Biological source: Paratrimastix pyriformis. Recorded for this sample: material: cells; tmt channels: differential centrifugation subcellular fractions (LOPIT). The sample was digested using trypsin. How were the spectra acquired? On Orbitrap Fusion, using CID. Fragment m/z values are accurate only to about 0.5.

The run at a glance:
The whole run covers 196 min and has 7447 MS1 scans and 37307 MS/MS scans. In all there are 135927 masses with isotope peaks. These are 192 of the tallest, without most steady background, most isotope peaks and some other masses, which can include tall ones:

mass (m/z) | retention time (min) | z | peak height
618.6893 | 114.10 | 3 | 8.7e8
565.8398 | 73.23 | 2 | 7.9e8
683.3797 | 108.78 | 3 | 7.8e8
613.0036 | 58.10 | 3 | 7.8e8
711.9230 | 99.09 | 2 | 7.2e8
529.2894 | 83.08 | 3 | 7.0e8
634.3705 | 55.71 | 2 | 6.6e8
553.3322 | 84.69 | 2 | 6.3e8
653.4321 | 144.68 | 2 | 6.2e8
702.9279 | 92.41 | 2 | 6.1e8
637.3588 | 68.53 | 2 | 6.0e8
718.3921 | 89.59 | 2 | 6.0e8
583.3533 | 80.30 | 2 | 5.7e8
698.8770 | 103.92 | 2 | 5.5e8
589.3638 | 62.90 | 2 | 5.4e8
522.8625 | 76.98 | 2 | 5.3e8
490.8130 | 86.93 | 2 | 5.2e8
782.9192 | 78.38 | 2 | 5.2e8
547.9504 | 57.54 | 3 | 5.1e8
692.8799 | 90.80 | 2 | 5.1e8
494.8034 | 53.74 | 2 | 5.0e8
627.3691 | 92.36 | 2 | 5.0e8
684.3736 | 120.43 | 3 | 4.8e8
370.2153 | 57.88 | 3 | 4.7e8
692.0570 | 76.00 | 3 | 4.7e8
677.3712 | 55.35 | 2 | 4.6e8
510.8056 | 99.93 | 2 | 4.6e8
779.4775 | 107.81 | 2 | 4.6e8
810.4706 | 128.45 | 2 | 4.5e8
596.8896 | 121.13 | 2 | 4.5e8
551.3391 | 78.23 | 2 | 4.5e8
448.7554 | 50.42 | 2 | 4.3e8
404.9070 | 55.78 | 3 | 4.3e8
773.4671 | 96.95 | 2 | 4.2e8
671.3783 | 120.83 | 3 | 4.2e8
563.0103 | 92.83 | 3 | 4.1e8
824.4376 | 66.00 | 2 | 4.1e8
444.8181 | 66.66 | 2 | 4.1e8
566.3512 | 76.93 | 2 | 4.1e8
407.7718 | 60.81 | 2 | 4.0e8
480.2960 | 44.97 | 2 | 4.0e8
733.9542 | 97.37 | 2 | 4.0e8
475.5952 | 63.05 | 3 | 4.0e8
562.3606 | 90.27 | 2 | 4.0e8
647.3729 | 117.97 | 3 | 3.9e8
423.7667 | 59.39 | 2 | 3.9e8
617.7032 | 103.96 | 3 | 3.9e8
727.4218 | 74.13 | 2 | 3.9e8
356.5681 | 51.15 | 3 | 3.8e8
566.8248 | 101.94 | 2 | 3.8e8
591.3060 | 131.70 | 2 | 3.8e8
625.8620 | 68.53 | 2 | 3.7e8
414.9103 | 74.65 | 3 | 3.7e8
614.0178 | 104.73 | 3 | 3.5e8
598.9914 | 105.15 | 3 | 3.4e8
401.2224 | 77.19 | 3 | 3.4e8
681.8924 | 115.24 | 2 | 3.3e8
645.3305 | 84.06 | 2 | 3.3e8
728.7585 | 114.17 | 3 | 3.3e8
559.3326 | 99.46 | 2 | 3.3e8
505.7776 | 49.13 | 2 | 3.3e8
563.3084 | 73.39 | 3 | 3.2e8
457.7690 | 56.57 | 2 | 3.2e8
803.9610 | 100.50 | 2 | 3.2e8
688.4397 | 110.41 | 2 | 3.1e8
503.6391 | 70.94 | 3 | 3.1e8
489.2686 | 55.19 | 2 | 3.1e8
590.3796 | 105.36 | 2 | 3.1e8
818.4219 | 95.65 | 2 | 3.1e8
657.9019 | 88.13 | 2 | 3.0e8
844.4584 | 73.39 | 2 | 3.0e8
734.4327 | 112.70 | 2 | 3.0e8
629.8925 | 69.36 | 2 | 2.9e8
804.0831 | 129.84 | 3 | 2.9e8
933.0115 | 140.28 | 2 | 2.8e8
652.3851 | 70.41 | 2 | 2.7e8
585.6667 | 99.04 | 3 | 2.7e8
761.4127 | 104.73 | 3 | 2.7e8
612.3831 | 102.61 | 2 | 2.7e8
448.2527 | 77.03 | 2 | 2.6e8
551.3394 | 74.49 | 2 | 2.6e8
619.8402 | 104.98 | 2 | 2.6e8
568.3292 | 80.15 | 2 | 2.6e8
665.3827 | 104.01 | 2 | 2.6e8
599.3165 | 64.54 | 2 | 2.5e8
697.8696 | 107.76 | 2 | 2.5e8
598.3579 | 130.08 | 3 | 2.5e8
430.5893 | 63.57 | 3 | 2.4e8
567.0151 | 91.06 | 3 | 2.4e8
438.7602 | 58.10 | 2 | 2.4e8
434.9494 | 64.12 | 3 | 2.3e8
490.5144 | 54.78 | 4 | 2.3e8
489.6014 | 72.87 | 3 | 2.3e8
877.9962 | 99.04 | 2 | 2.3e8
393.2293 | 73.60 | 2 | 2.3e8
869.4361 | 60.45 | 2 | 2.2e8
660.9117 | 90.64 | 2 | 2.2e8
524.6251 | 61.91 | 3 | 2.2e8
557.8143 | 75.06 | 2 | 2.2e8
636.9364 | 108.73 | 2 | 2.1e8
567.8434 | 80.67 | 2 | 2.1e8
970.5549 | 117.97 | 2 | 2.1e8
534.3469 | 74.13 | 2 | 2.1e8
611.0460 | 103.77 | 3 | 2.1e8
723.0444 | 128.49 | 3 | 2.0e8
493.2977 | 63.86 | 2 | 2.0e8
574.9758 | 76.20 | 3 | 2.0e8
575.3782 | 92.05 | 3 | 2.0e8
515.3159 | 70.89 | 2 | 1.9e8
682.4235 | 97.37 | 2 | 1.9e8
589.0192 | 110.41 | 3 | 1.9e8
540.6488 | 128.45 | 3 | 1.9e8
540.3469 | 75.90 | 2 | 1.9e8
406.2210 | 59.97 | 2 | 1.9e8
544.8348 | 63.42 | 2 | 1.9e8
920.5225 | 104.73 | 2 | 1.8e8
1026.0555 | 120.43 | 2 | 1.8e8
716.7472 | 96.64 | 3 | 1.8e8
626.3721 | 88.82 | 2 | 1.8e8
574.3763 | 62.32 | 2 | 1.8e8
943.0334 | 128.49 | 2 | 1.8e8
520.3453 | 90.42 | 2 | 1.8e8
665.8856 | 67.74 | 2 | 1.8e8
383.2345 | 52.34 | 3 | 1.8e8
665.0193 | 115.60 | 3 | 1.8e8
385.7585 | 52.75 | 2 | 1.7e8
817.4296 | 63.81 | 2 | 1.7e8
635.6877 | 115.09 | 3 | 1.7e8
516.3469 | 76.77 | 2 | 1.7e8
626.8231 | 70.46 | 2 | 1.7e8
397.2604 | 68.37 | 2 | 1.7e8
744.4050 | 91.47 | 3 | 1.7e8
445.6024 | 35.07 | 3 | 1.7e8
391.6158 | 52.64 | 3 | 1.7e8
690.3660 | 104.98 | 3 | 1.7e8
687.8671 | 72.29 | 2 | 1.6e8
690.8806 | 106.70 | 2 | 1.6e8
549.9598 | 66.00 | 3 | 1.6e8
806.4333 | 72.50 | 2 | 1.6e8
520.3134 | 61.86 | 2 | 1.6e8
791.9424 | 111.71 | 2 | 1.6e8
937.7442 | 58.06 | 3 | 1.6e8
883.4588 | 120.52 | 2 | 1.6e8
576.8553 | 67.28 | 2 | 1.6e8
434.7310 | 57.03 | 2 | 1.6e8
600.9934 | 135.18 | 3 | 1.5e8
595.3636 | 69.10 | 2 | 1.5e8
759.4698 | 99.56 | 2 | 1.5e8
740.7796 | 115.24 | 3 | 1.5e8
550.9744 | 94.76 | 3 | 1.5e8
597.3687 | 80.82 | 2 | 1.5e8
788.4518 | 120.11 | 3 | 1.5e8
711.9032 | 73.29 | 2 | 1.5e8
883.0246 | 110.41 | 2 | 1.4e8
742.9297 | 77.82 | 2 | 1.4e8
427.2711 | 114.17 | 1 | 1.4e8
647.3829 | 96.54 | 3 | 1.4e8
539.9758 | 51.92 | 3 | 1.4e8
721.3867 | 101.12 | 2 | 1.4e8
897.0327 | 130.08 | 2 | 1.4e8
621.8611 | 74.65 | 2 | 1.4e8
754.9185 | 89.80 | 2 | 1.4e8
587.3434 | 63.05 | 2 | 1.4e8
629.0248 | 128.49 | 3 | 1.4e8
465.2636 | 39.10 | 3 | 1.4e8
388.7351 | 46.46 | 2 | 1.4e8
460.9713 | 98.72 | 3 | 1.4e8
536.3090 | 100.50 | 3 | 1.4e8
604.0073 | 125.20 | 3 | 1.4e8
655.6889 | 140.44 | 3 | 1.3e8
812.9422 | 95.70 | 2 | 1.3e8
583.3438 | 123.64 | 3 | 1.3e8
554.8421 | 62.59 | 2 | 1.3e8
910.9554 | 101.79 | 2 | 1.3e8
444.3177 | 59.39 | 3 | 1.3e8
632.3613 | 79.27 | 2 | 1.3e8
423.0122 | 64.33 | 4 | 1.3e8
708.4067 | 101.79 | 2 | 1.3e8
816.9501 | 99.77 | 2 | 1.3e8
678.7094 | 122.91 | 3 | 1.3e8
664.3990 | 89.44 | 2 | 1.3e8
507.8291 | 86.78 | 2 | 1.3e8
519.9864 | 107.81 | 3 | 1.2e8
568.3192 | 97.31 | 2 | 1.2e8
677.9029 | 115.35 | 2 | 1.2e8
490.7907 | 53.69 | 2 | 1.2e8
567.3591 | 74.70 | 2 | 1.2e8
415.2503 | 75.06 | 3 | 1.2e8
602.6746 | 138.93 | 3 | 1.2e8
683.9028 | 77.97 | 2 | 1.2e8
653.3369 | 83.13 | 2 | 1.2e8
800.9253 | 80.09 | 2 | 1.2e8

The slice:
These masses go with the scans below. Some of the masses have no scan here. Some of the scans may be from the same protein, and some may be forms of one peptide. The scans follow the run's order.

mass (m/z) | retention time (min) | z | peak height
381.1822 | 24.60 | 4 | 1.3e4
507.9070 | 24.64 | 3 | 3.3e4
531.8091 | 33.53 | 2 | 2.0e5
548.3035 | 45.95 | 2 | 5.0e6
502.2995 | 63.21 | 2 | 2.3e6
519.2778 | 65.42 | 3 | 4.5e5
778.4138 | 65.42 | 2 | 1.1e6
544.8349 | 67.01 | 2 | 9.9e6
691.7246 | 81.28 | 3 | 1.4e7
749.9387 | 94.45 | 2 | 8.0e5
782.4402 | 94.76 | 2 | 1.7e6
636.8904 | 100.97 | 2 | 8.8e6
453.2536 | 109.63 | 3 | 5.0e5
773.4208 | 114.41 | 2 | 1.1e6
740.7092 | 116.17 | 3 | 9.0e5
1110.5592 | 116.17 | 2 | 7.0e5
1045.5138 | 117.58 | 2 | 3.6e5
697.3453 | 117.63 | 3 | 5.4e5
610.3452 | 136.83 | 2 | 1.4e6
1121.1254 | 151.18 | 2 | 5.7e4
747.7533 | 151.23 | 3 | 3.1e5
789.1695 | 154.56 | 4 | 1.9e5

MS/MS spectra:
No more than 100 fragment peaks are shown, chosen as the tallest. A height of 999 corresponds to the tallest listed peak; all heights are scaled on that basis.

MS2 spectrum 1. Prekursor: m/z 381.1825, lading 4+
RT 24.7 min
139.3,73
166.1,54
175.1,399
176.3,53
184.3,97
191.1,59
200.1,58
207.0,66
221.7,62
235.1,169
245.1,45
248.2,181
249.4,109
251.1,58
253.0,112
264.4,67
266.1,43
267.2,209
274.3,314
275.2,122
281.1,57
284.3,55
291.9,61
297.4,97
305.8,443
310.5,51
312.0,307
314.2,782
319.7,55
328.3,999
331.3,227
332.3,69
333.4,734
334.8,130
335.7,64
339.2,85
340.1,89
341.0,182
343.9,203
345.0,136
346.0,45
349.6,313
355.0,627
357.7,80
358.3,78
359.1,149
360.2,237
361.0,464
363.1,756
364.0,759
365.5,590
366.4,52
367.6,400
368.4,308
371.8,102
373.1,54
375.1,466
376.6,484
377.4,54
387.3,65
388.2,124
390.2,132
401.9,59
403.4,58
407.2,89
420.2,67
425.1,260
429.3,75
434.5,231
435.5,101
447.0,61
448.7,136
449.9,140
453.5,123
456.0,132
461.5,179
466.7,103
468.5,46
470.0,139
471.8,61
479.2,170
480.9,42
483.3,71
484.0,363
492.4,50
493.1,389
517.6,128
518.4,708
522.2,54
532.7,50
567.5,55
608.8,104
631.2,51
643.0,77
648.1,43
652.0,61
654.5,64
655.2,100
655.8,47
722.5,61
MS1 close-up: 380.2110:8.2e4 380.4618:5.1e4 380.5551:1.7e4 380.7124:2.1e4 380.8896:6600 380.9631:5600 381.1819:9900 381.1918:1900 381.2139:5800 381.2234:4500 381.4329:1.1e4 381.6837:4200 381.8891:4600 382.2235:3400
Proposed peptides:
#1 [TMT6plex]-C[Carbamidomethyl]QHDPHDEVR (95%)
Source protein: Coatomer subunit gamma (PAPYR_2264, A0ABQ8UPY7)
Fragment annotation: 175.1 -> y1, 274.3 -> y2, 403.4 -> y3, 390.2 -> b1, 328.3 -> y5++ or b3++, 434.5 -> y7++ or b5++, 518.4 -> y4 or b2

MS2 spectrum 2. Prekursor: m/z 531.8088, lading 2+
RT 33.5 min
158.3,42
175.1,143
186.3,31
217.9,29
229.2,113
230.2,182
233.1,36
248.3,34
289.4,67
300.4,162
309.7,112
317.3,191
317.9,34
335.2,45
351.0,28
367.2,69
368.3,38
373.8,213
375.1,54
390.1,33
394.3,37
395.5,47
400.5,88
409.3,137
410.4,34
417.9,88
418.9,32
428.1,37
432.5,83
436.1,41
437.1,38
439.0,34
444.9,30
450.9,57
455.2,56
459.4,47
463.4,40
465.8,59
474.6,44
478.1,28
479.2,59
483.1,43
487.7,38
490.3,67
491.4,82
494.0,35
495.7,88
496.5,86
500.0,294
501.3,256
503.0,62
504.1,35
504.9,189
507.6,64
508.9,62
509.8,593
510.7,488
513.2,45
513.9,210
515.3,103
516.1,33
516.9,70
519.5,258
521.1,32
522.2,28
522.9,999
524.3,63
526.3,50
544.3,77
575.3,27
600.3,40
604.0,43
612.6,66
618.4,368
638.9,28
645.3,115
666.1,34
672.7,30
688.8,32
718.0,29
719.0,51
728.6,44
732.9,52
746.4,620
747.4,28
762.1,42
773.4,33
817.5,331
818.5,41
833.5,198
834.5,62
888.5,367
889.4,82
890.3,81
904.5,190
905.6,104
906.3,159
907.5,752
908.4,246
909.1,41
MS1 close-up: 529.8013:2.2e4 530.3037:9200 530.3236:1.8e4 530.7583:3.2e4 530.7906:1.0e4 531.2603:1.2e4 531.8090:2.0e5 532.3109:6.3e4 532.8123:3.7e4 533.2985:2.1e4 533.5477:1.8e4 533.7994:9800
Proposed peptides:
#1 [TMT6plex]-STTVQAAR (99%)
Source protein: Coatomer subunit gamma (PAPYR_2264, A0ABQ8UPY7)
Fragment annotation: 175.1 -> y1, 544.3 -> y5, 645.3 -> y6, 746.4 -> y7, 373.8 -> y7++, 519.5 -> b3, 618.4 -> b4, 817.5 -> b6, 888.5 -> b7, 501.3 -> b3-H2O, 600.3 -> b4-H2O, 491.4 -> a3, 317.3 -> y3 or b1, 522.9 -> precursor-H2O++, 747.4 -> y7 iso1, 818.5 -> b6 iso1, 889.4 -> b7 iso1

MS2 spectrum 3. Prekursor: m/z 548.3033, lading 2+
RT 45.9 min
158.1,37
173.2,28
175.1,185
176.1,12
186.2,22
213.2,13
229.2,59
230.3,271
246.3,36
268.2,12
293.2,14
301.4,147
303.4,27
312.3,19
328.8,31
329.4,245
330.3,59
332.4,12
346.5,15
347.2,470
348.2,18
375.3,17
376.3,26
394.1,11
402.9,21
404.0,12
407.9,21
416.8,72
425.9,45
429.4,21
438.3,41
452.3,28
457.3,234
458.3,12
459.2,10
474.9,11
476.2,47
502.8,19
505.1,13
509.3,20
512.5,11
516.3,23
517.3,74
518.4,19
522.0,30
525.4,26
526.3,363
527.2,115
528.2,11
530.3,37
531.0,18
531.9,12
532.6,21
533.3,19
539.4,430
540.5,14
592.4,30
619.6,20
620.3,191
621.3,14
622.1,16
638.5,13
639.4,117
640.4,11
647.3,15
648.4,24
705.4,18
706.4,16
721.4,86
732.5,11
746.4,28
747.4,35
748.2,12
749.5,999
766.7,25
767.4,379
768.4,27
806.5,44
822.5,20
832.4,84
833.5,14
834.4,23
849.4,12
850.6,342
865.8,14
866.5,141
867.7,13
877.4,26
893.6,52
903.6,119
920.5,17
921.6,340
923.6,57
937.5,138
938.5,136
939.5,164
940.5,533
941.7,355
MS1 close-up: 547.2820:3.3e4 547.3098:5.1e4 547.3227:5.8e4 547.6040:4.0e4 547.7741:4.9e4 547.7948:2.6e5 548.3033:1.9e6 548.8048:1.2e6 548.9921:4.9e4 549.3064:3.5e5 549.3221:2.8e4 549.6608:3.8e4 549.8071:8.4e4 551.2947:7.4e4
Proposed peptides:
#1 [TMT6plex]-VQYETAR (99%)
Source protein: Coatomer subunit gamma (PAPYR_2264, A0ABQ8UPY7)
Fragment annotation: 175.1 -> y1, 246.3 -> y2, 347.2 -> y3, 476.2 -> y4, 639.4 -> y5, 767.4 -> y6, 329.4 -> b1, 457.3 -> b2, 620.3 -> b3, 749.5 -> b4, 850.6 -> b5, 921.6 -> b6, 158.1 -> y1-NH3, 229.2 -> y2-NH3, 832.4 -> b5-H2O, 903.6 -> b6-H2O, 301.4 -> a1, 429.4 -> a2, 592.4 -> a3, 721.4 -> a4, 893.6 -> a6, 539.4 -> precursor-H2O++, 640.4 -> y5 iso1, 768.4 -> y6 iso1

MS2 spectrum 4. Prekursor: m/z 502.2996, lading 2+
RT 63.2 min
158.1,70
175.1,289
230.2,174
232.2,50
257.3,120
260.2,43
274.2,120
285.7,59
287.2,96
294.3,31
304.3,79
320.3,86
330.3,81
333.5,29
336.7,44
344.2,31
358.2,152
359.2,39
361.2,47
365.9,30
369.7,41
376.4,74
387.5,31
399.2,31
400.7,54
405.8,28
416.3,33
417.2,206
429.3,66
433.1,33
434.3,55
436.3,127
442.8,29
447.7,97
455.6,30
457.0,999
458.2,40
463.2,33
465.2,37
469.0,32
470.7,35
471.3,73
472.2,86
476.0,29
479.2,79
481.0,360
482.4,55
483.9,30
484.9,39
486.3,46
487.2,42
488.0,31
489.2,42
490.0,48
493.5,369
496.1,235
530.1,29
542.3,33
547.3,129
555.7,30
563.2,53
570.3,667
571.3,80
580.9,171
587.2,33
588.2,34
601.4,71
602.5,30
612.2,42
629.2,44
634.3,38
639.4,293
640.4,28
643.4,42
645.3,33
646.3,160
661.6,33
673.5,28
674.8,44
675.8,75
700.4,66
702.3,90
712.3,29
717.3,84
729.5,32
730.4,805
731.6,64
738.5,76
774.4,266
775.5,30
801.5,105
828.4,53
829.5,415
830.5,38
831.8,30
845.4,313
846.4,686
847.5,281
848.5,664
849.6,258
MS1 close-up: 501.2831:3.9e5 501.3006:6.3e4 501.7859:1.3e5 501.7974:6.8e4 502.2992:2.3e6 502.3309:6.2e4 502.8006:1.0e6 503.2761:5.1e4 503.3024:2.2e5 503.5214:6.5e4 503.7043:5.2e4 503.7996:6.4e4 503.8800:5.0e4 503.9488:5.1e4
Proposed peptides:
#1 [TMT6plex]-GAVLC[Carbamidomethyl]VR (95%)
Source protein: Intraflagellar transport protein 80 (PAPYR_3950, A0ABQ8UN38)
Fragment annotation: 175.1 -> y1, 274.2 -> y2, 434.3 -> y3, 547.3 -> y4, 646.3 -> y5, 717.3 -> y6, 287.2 -> b1, 358.2 -> b2, 570.3 -> b4, 730.4 -> b5, 829.5 -> b6, 158.1 -> y1-NH3, 417.2 -> y3-NH3, 700.4 -> y6-NH3, 330.3 -> a2, 429.3 -> a3, 493.5 -> precursor-H2O++, 571.3 -> b4 iso1, 830.5 -> b6 iso1

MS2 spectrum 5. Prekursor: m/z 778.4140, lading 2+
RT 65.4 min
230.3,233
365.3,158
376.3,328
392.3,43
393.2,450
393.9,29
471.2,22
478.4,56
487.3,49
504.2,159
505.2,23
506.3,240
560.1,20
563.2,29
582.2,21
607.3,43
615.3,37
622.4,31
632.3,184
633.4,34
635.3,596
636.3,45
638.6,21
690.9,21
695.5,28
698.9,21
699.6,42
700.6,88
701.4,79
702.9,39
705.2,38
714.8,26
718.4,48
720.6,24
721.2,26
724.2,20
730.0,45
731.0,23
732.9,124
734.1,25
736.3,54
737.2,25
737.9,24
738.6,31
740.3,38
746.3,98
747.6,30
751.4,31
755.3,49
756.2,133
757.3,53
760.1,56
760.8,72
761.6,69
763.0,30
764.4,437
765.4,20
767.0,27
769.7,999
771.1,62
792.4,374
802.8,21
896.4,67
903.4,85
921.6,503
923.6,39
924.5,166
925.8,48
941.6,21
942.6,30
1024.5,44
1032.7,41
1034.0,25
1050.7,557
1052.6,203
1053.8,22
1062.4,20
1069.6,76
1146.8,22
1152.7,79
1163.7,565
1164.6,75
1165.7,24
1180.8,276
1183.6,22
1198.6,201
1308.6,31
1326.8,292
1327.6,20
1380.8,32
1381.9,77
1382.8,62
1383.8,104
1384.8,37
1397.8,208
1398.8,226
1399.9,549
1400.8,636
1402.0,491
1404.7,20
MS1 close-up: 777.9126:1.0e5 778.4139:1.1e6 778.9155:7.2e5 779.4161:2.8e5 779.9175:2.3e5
Proposed peptides:
#1 [TMT6plex]-YLEEC[Carbamidomethyl]QQK[TMT6plex] (99%)
Source protein: MYND-type domain-containing protein (PAPYR_369, A0ABQ8UVK3)
Fragment annotation: 376.3 -> y1, 504.2 -> y2, 632.3 -> y3, 792.4 -> y4, 921.6 -> y5, 1050.7 -> y6, 1163.7 -> y7, 393.2 -> b1, 506.3 -> b2, 635.3 -> b3, 764.4 -> b4, 924.5 -> b5, 1052.6 -> b6, 487.3 -> y2-NH3, 903.4 -> y5-H2O, 746.3 -> b4-H2O, 365.3 -> a1, 478.4 -> a2, 607.3 -> a3, 769.7 -> precursor-H2O++, 505.2 -> y2 iso1, 633.4 -> y3 iso1, 636.3 -> b3 iso1, 765.4 -> b4 iso1, 1053.8 -> b6 iso1, 1164.6 -> y7 iso1

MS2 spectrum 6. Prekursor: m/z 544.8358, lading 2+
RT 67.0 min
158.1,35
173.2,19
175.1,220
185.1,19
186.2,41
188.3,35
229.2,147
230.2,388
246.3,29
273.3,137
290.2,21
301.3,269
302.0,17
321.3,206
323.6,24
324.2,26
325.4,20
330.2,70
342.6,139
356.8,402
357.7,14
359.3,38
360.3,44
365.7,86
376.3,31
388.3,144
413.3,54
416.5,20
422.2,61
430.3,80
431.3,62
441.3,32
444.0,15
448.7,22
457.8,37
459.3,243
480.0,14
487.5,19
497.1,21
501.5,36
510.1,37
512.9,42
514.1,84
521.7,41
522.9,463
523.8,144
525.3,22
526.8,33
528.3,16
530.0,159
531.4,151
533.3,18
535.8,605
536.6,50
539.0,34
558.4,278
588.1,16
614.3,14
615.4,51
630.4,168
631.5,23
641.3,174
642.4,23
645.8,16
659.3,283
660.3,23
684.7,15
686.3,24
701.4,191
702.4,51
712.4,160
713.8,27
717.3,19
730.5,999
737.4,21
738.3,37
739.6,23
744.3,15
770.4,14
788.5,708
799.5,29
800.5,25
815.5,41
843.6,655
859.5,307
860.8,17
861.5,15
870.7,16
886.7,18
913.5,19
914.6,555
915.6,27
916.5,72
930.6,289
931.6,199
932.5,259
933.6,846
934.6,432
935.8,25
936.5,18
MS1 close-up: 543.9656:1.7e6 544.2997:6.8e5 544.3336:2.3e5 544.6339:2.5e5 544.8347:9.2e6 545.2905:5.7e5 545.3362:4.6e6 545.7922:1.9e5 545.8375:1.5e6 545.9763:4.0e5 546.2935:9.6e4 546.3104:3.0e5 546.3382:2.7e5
Proposed peptides:
#1 [TMT6plex]-ASAVTALAR (99%)
Source protein: Coatomer subunit gamma (PAPYR_2264, A0ABQ8UPY7)
Fragment annotation: 175.1 -> y1, 246.3 -> y2, 359.3 -> y3, 430.3 -> y4, 531.4 -> y5, 630.4 -> y6, 701.4 -> y7, 788.5 -> y8, 301.3 -> b1, 388.3 -> b2, 459.3 -> b3, 558.4 -> b4, 659.3 -> b5, 730.5 -> b6, 843.6 -> b7, 914.6 -> b8, 158.1 -> y1-NH3, 229.2 -> y2-NH3, 413.3 -> y4-NH3, 441.3 -> b3-H2O, 641.3 -> b5-H2O, 712.4 -> b6-H2O, 273.3 -> a1, 360.3 -> a2, 815.5 -> a7, 535.8 -> precursor-H2O++, 631.5 -> y6 iso1, 642.4 -> b5-H2O iso1, 660.3 -> b5 iso1, 915.6 -> b8 iso1

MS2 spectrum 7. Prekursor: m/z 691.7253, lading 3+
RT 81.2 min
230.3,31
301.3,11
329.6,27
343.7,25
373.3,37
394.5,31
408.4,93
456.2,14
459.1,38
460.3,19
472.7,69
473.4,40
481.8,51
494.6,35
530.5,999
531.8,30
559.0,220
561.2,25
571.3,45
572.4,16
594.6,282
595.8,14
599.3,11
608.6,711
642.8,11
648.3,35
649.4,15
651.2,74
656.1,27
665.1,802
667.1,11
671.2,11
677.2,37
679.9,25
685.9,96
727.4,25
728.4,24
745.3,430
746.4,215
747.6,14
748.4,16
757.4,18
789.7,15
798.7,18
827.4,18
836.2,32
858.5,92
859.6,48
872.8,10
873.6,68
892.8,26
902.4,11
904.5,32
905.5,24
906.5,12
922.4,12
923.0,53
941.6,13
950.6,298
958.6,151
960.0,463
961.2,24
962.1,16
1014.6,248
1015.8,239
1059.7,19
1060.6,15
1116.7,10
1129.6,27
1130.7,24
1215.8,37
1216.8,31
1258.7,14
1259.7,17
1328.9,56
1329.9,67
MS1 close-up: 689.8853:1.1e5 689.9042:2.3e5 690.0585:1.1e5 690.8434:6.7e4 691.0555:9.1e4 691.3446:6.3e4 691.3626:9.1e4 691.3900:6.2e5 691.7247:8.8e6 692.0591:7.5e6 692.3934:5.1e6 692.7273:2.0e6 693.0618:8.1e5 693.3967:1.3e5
Proposed peptides:
#1 [TMT6plex]-VK[TMT6plex]EEDGVIPSTGIDR (99%)
Source protein: Coatomer subunit gamma (PAPYR_2264, A0ABQ8UPY7)
Fragment annotation: 561.2 -> y5, 648.3 -> y6, 745.3 -> y7, 373.3 -> y7++, 858.5 -> y8, 1014.6 -> y10, 1129.6 -> y11, 343.7 -> b2++, 408.4 -> b3++, 530.5 -> b5++, 559.0 -> b6++, 1215.8 -> b7, 608.6 -> b7++, 1328.9 -> b8, 665.1 -> b8++, 836.2 -> b12++, 892.8 -> b13++, 727.4 -> y7-H2O, 656.1 -> b8-H2O++, 649.4 -> y6 iso1, 746.4 -> y7 iso1, 859.6 -> y8 iso1, 1130.7 -> y11 iso1, 1216.8 -> b7 iso1

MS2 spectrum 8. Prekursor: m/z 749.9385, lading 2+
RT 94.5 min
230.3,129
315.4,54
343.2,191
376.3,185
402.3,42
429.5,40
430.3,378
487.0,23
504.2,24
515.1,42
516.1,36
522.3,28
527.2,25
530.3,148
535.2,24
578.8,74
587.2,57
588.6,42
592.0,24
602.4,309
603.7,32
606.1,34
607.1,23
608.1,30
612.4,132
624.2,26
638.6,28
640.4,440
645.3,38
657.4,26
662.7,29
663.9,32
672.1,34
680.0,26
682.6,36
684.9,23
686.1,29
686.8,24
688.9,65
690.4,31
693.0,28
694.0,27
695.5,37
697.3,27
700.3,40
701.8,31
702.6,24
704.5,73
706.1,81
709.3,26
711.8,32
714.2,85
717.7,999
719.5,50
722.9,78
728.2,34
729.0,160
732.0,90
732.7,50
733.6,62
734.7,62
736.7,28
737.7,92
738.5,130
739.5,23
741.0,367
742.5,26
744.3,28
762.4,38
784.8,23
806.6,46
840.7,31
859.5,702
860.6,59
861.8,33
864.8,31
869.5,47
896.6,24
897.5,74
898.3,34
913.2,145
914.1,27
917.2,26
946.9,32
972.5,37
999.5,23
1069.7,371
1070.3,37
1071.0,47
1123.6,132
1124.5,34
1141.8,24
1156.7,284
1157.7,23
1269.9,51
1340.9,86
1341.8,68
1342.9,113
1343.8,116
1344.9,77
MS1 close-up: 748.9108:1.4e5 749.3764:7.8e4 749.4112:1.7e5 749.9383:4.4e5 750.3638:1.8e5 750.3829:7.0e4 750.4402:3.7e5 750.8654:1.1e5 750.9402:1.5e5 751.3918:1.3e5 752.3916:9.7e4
Proposed peptides:
#1 [TMT6plex]-LSPLPC[Carbamidomethyl]PEK[TMT6plex] (99%)
Source protein: MYND-type domain-containing protein (PAPYR_369, A0ABQ8UVK3)
Fragment annotation: 376.3 -> y1, 602.4 -> y3, 762.4 -> y4, 859.5 -> y5, 1069.7 -> y7, 1156.7 -> y8, 343.2 -> b1, 430.3 -> b2, 640.4 -> b4, 737.7 -> b5, 897.5 -> b6, 1123.6 -> b8, 719.5 -> b5-H2O, 315.4 -> a1, 402.3 -> a2, 612.4 -> a4, 741.0 -> precursor-H2O++, 860.6 -> y5 iso1, 898.3 -> b6 iso1, 1124.5 -> b8 iso1, 1157.7 -> y8 iso1

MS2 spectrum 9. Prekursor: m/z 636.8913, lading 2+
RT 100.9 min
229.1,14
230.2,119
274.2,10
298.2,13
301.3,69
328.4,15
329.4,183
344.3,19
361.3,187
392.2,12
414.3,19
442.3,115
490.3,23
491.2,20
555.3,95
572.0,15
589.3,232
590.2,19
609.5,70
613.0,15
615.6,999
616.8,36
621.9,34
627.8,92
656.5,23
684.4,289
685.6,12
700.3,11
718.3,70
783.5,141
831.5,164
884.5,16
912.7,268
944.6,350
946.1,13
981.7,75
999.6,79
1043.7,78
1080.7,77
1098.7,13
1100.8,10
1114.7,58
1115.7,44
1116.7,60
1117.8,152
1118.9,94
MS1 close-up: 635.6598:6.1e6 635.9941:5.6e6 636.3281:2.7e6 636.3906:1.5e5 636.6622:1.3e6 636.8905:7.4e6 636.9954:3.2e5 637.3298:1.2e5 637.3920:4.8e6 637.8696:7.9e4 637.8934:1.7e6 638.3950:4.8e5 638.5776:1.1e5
Proposed peptides:
#1 [TMT6plex]-VILEVESVR (99%)
Source protein: Coatomer subunit gamma (PAPYR_2264, A0ABQ8UPY7)
Fragment annotation: 274.2 -> y2, 361.3 -> y3, 490.3 -> y4, 589.3 -> y5, 718.3 -> y6, 831.5 -> y7, 944.6 -> y8, 329.4 -> b1, 442.3 -> b2, 555.3 -> b3, 684.4 -> b4, 783.5 -> b5, 912.7 -> b6, 999.6 -> b7, 1098.7 -> b8, 981.7 -> b7-H2O, 1080.7 -> b8-H2O, 301.3 -> a1, 656.5 -> a4, 627.8 -> precursor-H2O++, 590.2 -> y5 iso1, 685.6 -> b4 iso1

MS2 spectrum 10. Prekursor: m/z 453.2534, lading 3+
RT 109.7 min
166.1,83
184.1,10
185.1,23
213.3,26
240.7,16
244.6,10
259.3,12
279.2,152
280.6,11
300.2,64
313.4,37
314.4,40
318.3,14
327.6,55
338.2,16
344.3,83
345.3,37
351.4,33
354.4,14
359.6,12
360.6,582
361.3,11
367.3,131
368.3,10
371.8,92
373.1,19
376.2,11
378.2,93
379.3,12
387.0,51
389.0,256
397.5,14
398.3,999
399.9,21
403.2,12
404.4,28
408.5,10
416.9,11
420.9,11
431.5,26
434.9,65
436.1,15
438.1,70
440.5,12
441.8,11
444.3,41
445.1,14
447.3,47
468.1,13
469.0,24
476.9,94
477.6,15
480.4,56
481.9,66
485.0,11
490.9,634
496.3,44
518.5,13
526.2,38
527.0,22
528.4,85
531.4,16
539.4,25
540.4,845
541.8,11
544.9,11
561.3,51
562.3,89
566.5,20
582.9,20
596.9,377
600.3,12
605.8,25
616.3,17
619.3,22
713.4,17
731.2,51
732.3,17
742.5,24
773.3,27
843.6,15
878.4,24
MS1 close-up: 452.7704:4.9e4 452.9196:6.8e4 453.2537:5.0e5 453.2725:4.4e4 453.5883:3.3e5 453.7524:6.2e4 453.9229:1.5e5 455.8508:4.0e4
Proposed peptides:
#1 [TMT6plex]-HIFDTHVLF (99%)
Source protein: Coatomer subunit gamma (PAPYR_2264, A0ABQ8UPY7)
Fragment annotation: 166.1 -> y1, 279.2 -> y2, 378.2 -> y3, 878.4 -> y7, 496.3 -> y8++, 367.3 -> b1, 480.4 -> b2, 314.4 -> b3++, 742.5 -> b4, 371.8 -> b4++, 490.9 -> b6++, 540.4 -> b7++, 360.6 -> b7+++, 596.9 -> b8++, 398.3 -> b8+++, 368.3 -> b1 iso1, 379.3 -> y3 iso1

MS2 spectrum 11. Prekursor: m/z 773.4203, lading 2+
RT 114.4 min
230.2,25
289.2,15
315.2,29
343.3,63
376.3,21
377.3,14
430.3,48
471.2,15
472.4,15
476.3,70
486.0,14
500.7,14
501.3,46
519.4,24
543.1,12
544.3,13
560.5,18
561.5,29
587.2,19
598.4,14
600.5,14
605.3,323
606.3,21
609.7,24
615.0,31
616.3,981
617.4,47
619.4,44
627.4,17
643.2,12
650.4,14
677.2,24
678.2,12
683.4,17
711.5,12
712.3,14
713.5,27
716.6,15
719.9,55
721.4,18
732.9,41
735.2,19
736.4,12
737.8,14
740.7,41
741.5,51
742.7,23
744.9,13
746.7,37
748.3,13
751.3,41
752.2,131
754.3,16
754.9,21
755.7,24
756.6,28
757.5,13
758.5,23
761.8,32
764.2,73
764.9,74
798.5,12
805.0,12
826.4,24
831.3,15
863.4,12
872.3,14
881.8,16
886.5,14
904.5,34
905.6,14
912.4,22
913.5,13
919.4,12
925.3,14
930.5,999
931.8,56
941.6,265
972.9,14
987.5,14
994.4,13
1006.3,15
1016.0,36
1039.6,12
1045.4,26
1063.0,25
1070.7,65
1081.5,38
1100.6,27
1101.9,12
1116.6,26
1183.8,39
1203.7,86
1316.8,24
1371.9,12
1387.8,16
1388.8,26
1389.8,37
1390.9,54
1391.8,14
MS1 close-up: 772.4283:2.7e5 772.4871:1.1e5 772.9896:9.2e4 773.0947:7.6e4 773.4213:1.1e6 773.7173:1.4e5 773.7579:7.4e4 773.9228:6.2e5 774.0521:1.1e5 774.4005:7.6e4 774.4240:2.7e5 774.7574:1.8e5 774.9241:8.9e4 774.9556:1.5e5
Proposed peptides:
#1 [TMT6plex]-LSADPLDEITSR (99%)
Source protein: DDH domain-containing protein (PAPYR_6582, A0ABQ8UH98)
Fragment annotation: 476.3 -> y4, 605.3 -> y5, 930.5 -> y8, 1045.4 -> y9, 1116.6 -> y10, 1203.7 -> y11, 343.3 -> b1, 430.3 -> b2, 501.3 -> b3, 616.3 -> b4, 713.5 -> b5, 826.4 -> b6, 941.6 -> b7, 1070.7 -> b8, 1183.8 -> b9, 912.4 -> y8-H2O, 315.2 -> a1, 606.3 -> y5 iso1, 617.4 -> b4 iso1

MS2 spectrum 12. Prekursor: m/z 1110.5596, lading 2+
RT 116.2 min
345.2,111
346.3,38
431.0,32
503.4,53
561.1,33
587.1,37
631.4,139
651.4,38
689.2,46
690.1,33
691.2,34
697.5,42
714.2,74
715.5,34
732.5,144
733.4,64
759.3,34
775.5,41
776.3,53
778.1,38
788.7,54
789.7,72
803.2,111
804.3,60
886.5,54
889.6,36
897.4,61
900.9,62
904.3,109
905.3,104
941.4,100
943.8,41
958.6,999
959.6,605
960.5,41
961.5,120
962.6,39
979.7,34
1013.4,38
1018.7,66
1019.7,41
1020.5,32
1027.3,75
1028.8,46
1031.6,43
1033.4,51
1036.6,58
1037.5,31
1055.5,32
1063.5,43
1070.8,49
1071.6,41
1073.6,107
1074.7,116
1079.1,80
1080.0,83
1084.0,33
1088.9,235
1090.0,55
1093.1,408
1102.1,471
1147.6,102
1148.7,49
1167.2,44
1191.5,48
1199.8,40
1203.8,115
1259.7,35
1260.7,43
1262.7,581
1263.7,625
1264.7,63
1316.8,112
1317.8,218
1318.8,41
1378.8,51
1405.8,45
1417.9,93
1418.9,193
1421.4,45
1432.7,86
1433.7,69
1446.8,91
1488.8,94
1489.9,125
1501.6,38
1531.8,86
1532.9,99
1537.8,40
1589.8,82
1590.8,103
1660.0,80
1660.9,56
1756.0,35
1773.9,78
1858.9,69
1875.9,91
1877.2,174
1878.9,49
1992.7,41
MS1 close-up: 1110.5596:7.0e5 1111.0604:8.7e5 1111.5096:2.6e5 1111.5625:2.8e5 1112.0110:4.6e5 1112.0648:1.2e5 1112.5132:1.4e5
Proposed peptides:
#1 [TMT6plex]-DGTQTATGGEDGLVQLWSR (99%)
Source protein: Intraflagellar transport protein 80 (PAPYR_3950, A0ABQ8UN38)
Fragment annotation: 788.7 -> y6, 958.6 -> y8, 1073.6 -> y9, 1259.7 -> y11, 1316.8 -> y12, 1417.9 -> y13, 1488.8 -> y14, 1589.8 -> y15, 1875.9 -> y18, 345.2 -> b1, 503.4 -> b3, 631.4 -> b4, 732.5 -> b5, 803.2 -> b6, 904.3 -> b7, 961.5 -> b8, 1018.7 -> b9, 1147.6 -> b10, 1262.7 -> b11, 1432.7 -> b13, 1531.8 -> b14, 1660.0 -> b15, 941.4 -> y8-NH3, 1055.5 -> y9-H2O, 1858.9 -> y18-NH3, 715.5 -> b5-NH3, 886.5 -> b7-H2O, 1756.0 -> b16-NH3, 775.5 -> a6, 733.4 -> b5 iso1, 804.3 -> b6 iso1, 959.6 -> y8 iso1, 962.6 -> b8 iso1, 1019.7 -> b9 iso1, 1148.7 -> b10 iso1, 1433.7 -> b13 iso1, 1532.9 -> b14 iso1, 1660.9 -> b15 iso1

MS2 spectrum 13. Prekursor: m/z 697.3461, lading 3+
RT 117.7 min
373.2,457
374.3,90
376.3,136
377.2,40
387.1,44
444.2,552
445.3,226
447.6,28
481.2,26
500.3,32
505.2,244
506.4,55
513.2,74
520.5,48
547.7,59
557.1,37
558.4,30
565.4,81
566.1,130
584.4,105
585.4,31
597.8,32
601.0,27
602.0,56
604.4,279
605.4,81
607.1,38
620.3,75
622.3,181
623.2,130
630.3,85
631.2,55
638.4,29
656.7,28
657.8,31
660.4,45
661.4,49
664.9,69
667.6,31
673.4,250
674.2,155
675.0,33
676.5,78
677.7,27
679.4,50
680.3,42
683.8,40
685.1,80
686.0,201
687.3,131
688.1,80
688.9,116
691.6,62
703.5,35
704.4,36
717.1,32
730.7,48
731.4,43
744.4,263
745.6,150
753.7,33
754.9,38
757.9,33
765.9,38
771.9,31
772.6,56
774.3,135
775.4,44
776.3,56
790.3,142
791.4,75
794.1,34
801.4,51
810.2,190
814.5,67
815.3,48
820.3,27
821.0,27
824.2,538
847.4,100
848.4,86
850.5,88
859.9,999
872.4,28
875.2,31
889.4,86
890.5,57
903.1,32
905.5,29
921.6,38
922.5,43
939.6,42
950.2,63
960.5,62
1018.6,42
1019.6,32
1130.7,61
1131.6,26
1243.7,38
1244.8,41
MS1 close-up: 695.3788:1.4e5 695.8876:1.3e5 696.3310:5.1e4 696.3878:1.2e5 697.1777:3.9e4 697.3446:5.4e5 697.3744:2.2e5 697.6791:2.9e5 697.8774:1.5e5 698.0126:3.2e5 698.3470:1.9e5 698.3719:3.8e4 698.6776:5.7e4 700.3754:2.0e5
Proposed peptides:
#1 [TMT6plex]-ALVAC[Carbamidomethyl]PC[Carbamidomethyl]ELC[Carbamidomethyl]GWAPTR (99%)
Source protein: MYND-type domain-containing protein (PAPYR_369, A0ABQ8UVK3)
Fragment annotation: 373.2 -> y3, 444.2 -> y4, 630.3 -> y5, 847.4 -> y7, 960.5 -> y8, 584.4 -> b4, 744.4 -> b5, 566.1 -> b8++, 1243.7 -> b9, 622.3 -> b9++, 824.2 -> b12++, 859.9 -> b13++, 850.5 -> b13-H2O++, 374.3 -> y3 iso1, 445.3 -> y4 iso1, 585.4 -> b4 iso1, 745.6 -> b5 iso1

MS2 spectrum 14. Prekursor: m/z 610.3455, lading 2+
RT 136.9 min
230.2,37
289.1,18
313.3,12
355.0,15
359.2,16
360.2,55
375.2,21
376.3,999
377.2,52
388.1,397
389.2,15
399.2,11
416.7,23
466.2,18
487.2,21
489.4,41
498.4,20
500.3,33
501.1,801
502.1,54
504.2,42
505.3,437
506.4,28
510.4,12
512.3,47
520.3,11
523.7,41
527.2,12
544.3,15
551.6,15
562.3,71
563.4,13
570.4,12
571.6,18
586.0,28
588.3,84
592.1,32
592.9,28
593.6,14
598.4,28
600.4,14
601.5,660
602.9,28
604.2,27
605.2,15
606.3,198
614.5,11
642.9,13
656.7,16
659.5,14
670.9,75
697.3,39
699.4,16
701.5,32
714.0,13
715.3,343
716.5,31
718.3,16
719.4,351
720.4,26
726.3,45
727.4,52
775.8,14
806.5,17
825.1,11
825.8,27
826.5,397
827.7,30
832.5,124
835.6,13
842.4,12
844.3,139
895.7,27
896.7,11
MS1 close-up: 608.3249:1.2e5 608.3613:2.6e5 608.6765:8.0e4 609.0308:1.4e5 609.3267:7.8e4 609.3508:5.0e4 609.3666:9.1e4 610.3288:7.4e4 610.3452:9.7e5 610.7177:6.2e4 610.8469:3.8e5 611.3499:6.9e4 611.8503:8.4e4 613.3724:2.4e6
Proposed peptides:
#1 [Acetyl]-MDVLITEK[TMT6plex] (95%)
Source protein: MYND-type domain-containing protein (PAPYR_369, A0ABQ8UVK3)
Fragment annotation: 376.3 -> y1, 505.3 -> y2, 606.3 -> y3, 719.4 -> y4, 832.5 -> y5, 416.7 -> y5++, 388.1 -> b3, 501.1 -> b4, 715.3 -> b6, 844.3 -> b7, 588.3 -> y3-H2O, 701.5 -> y4-H2O, 697.3 -> b6-H2O, 826.5 -> b7-H2O, 601.5 -> precursor-H2O++, 377.2 -> y1 iso1, 389.2 -> b3 iso1, 502.1 -> b4 iso1, 506.4 -> y2 iso1, 716.5 -> b6 iso1, 720.4 -> y4 iso1

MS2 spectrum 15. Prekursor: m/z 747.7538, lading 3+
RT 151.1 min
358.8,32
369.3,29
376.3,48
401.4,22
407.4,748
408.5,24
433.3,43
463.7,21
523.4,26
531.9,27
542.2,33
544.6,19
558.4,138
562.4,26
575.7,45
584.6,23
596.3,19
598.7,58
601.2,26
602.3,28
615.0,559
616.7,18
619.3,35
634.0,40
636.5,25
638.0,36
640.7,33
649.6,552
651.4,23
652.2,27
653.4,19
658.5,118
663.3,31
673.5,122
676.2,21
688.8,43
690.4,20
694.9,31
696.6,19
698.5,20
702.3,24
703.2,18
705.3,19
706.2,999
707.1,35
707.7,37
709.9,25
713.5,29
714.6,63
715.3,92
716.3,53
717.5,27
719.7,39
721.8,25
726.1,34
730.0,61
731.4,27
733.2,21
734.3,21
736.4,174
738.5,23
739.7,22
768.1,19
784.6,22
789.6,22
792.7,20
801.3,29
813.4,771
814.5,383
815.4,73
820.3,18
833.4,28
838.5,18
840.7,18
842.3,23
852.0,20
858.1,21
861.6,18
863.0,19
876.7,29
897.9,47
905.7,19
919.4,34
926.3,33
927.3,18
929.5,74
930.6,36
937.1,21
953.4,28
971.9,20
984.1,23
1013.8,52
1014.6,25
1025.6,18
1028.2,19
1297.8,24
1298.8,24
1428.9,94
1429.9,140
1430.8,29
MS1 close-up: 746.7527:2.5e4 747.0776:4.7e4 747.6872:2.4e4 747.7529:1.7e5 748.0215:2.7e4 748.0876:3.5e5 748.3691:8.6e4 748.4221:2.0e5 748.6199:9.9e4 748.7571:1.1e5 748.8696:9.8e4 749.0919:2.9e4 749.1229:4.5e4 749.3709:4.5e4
Proposed peptides:
#1 [TMT6plex]-NSDGVVQWISLPPWGK[TMT6plex] (99%)
Source protein: Intraflagellar transport protein 80 (PAPYR_3950, A0ABQ8UN38)
Fragment annotation: 376.3 -> y1, 433.3 -> y2, 619.3 -> y3, 813.4 -> y5, 407.4 -> y5++, 702.3 -> b5, 801.3 -> b6, 929.5 -> b7, 558.4 -> b8++, 615.0 -> b9++, 658.5 -> b10++, 1428.9 -> b11, 715.3 -> b11++, 649.6 -> b10-H2O++, 706.2 -> b11-H2O++, 814.5 -> y5 iso1, 930.6 -> b7 iso1

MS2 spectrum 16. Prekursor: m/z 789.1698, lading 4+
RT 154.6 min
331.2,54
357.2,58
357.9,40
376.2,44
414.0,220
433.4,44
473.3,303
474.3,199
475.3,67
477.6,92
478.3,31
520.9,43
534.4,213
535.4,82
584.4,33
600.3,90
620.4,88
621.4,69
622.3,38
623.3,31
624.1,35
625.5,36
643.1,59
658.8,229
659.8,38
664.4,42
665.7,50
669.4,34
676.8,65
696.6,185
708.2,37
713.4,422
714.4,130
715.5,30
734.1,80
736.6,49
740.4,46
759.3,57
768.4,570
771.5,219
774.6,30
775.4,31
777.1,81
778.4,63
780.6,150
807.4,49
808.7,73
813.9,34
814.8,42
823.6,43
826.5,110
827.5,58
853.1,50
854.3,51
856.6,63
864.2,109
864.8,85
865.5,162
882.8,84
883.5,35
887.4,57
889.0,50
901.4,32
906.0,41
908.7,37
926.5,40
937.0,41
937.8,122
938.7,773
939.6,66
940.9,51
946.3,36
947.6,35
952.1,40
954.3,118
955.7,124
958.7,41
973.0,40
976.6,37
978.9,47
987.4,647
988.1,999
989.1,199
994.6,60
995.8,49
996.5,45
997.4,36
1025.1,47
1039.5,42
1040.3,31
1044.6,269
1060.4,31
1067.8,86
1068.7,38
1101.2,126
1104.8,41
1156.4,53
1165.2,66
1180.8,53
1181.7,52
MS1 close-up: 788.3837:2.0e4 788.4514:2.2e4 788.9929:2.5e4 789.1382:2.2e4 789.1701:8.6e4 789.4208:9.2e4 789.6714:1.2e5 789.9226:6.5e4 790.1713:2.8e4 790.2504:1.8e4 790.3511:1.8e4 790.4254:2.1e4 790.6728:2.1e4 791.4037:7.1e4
Proposed peptides:
#1 [TMT6plex]-TPGDLLQLLPLC[Carbamidomethyl]HEAGLGPEHWLMAR (98%)
Source protein: MYND-type domain-containing protein (PAPYR_369, A0ABQ8UVK3)
Fragment annotation: 1039.5 -> y8, 938.7 -> y16++, 987.4 -> y17++, 658.8 -> y17+++, 777.1 -> y20+++, 331.2 -> b1, 600.3 -> b4, 713.4 -> b5, 826.5 -> b6, 414.0 -> b6++, 954.3 -> b7, 1067.8 -> b8, 534.4 -> b8++, 1180.8 -> b9, 473.3 -> y4-NH3, 714.4 -> b5 iso1, 827.5 -> b6 iso1, 1040.3 -> y8 iso1, 1068.7 -> b8 iso1

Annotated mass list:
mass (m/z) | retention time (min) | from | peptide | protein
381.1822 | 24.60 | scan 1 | [TMT6plex]-C[Carbamidomethyl]QHDPHDEVR | Coatomer subunit gamma (A0ABQ8UPY7)
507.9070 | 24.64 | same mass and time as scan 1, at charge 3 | [TMT6plex]-C[Carbamidomethyl]QHDPHDEVR | Coatomer subunit gamma (A0ABQ8UPY7)
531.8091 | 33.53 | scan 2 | [TMT6plex]-STTVQAAR | Coatomer subunit gamma (A0ABQ8UPY7)
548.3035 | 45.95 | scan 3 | [TMT6plex]-VQYETAR | Coatomer subunit gamma (A0ABQ8UPY7)
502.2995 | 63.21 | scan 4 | [TMT6plex]-GAVLC[Carbamidomethyl]VR | Intraflagellar transport protein 80 (A0ABQ8UN38)
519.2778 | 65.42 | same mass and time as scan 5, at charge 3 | [TMT6plex]-YLEEC[Carbamidomethyl]QQK[TMT6plex] | MYND-type domain-containing protein (A0ABQ8UVK3)
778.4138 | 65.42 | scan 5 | [TMT6plex]-YLEEC[Carbamidomethyl]QQK[TMT6plex] | MYND-type domain-containing protein (A0ABQ8UVK3)
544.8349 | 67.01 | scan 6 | [TMT6plex]-ASAVTALAR | Coatomer subunit gamma (A0ABQ8UPY7)
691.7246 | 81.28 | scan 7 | [TMT6plex]-VK[TMT6plex]EEDGVIPSTGIDR | Coatomer subunit gamma (A0ABQ8UPY7)
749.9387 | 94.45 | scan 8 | [TMT6plex]-LSPLPC[Carbamidomethyl]PEK[TMT6plex] | MYND-type domain-containing protein (A0ABQ8UVK3)
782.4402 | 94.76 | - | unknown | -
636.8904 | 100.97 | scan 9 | [TMT6plex]-VILEVESVR | Coatomer subunit gamma (A0ABQ8UPY7)
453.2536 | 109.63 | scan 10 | [TMT6plex]-HIFDTHVLF | Coatomer subunit gamma (A0ABQ8UPY7)
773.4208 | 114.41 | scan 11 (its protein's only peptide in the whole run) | [TMT6plex]-LSADPLDEITSR | DDH domain-containing protein (A0ABQ8UH98) (rests on one peptide)
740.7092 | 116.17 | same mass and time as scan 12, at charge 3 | [TMT6plex]-DGTQTATGGEDGLVQLWSR | Intraflagellar transport protein 80 (A0ABQ8UN38)
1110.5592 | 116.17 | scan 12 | [TMT6plex]-DGTQTATGGEDGLVQLWSR | Intraflagellar transport protein 80 (A0ABQ8UN38)
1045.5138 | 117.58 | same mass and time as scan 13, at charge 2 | [TMT6plex]-ALVAC[Carbamidomethyl]PC[Carbamidomethyl]ELC[Carbamidomethyl]GWAPTR | MYND-type domain-containing protein (A0ABQ8UVK3)
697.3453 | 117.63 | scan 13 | [TMT6plex]-ALVAC[Carbamidomethyl]PC[Carbamidomethyl]ELC[Carbamidomethyl]GWAPTR | MYND-type domain-containing protein (A0ABQ8UVK3)
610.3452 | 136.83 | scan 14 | [Acetyl]-MDVLITEK[TMT6plex] | MYND-type domain-containing protein (A0ABQ8UVK3)
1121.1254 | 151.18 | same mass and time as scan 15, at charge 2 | [TMT6plex]-NSDGVVQWISLPPWGK[TMT6plex] | Intraflagellar transport protein 80 (A0ABQ8UN38)
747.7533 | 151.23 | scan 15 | [TMT6plex]-NSDGVVQWISLPPWGK[TMT6plex] | Intraflagellar transport protein 80 (A0ABQ8UN38)
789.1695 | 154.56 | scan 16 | [TMT6plex]-TPGDLLQLLPLC[Carbamidomethyl]HEAGLGPEHWLMAR | MYND-type domain-containing protein (A0ABQ8UVK3)

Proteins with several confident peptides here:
- Scans 1, 2, 3, 6, 7, 9 and 10: 7 peptides of Coatomer subunit gamma (PAPYR_2264, A0ABQ8UPY7). These scans cover residues 86-108, 346-352, 589-606, 625-634 and 798-806 of its 1022 residues.
- Scans 4, 12 and 15: 3 peptides of Intraflagellar transport protein 80 (PAPYR_3950, A0ABQ8UN38). These scans cover residues 104-110, 114-132 and 666-681 of its 871 residues.
- Scans 5, 8, 13, 14 and 16: 5 peptides of MYND-type domain-containing protein (PAPYR_369, A0ABQ8UVK3). These scans cover residues 1-8, 412-427, 456-481, 513-521 and 603-610 of its 643 residues.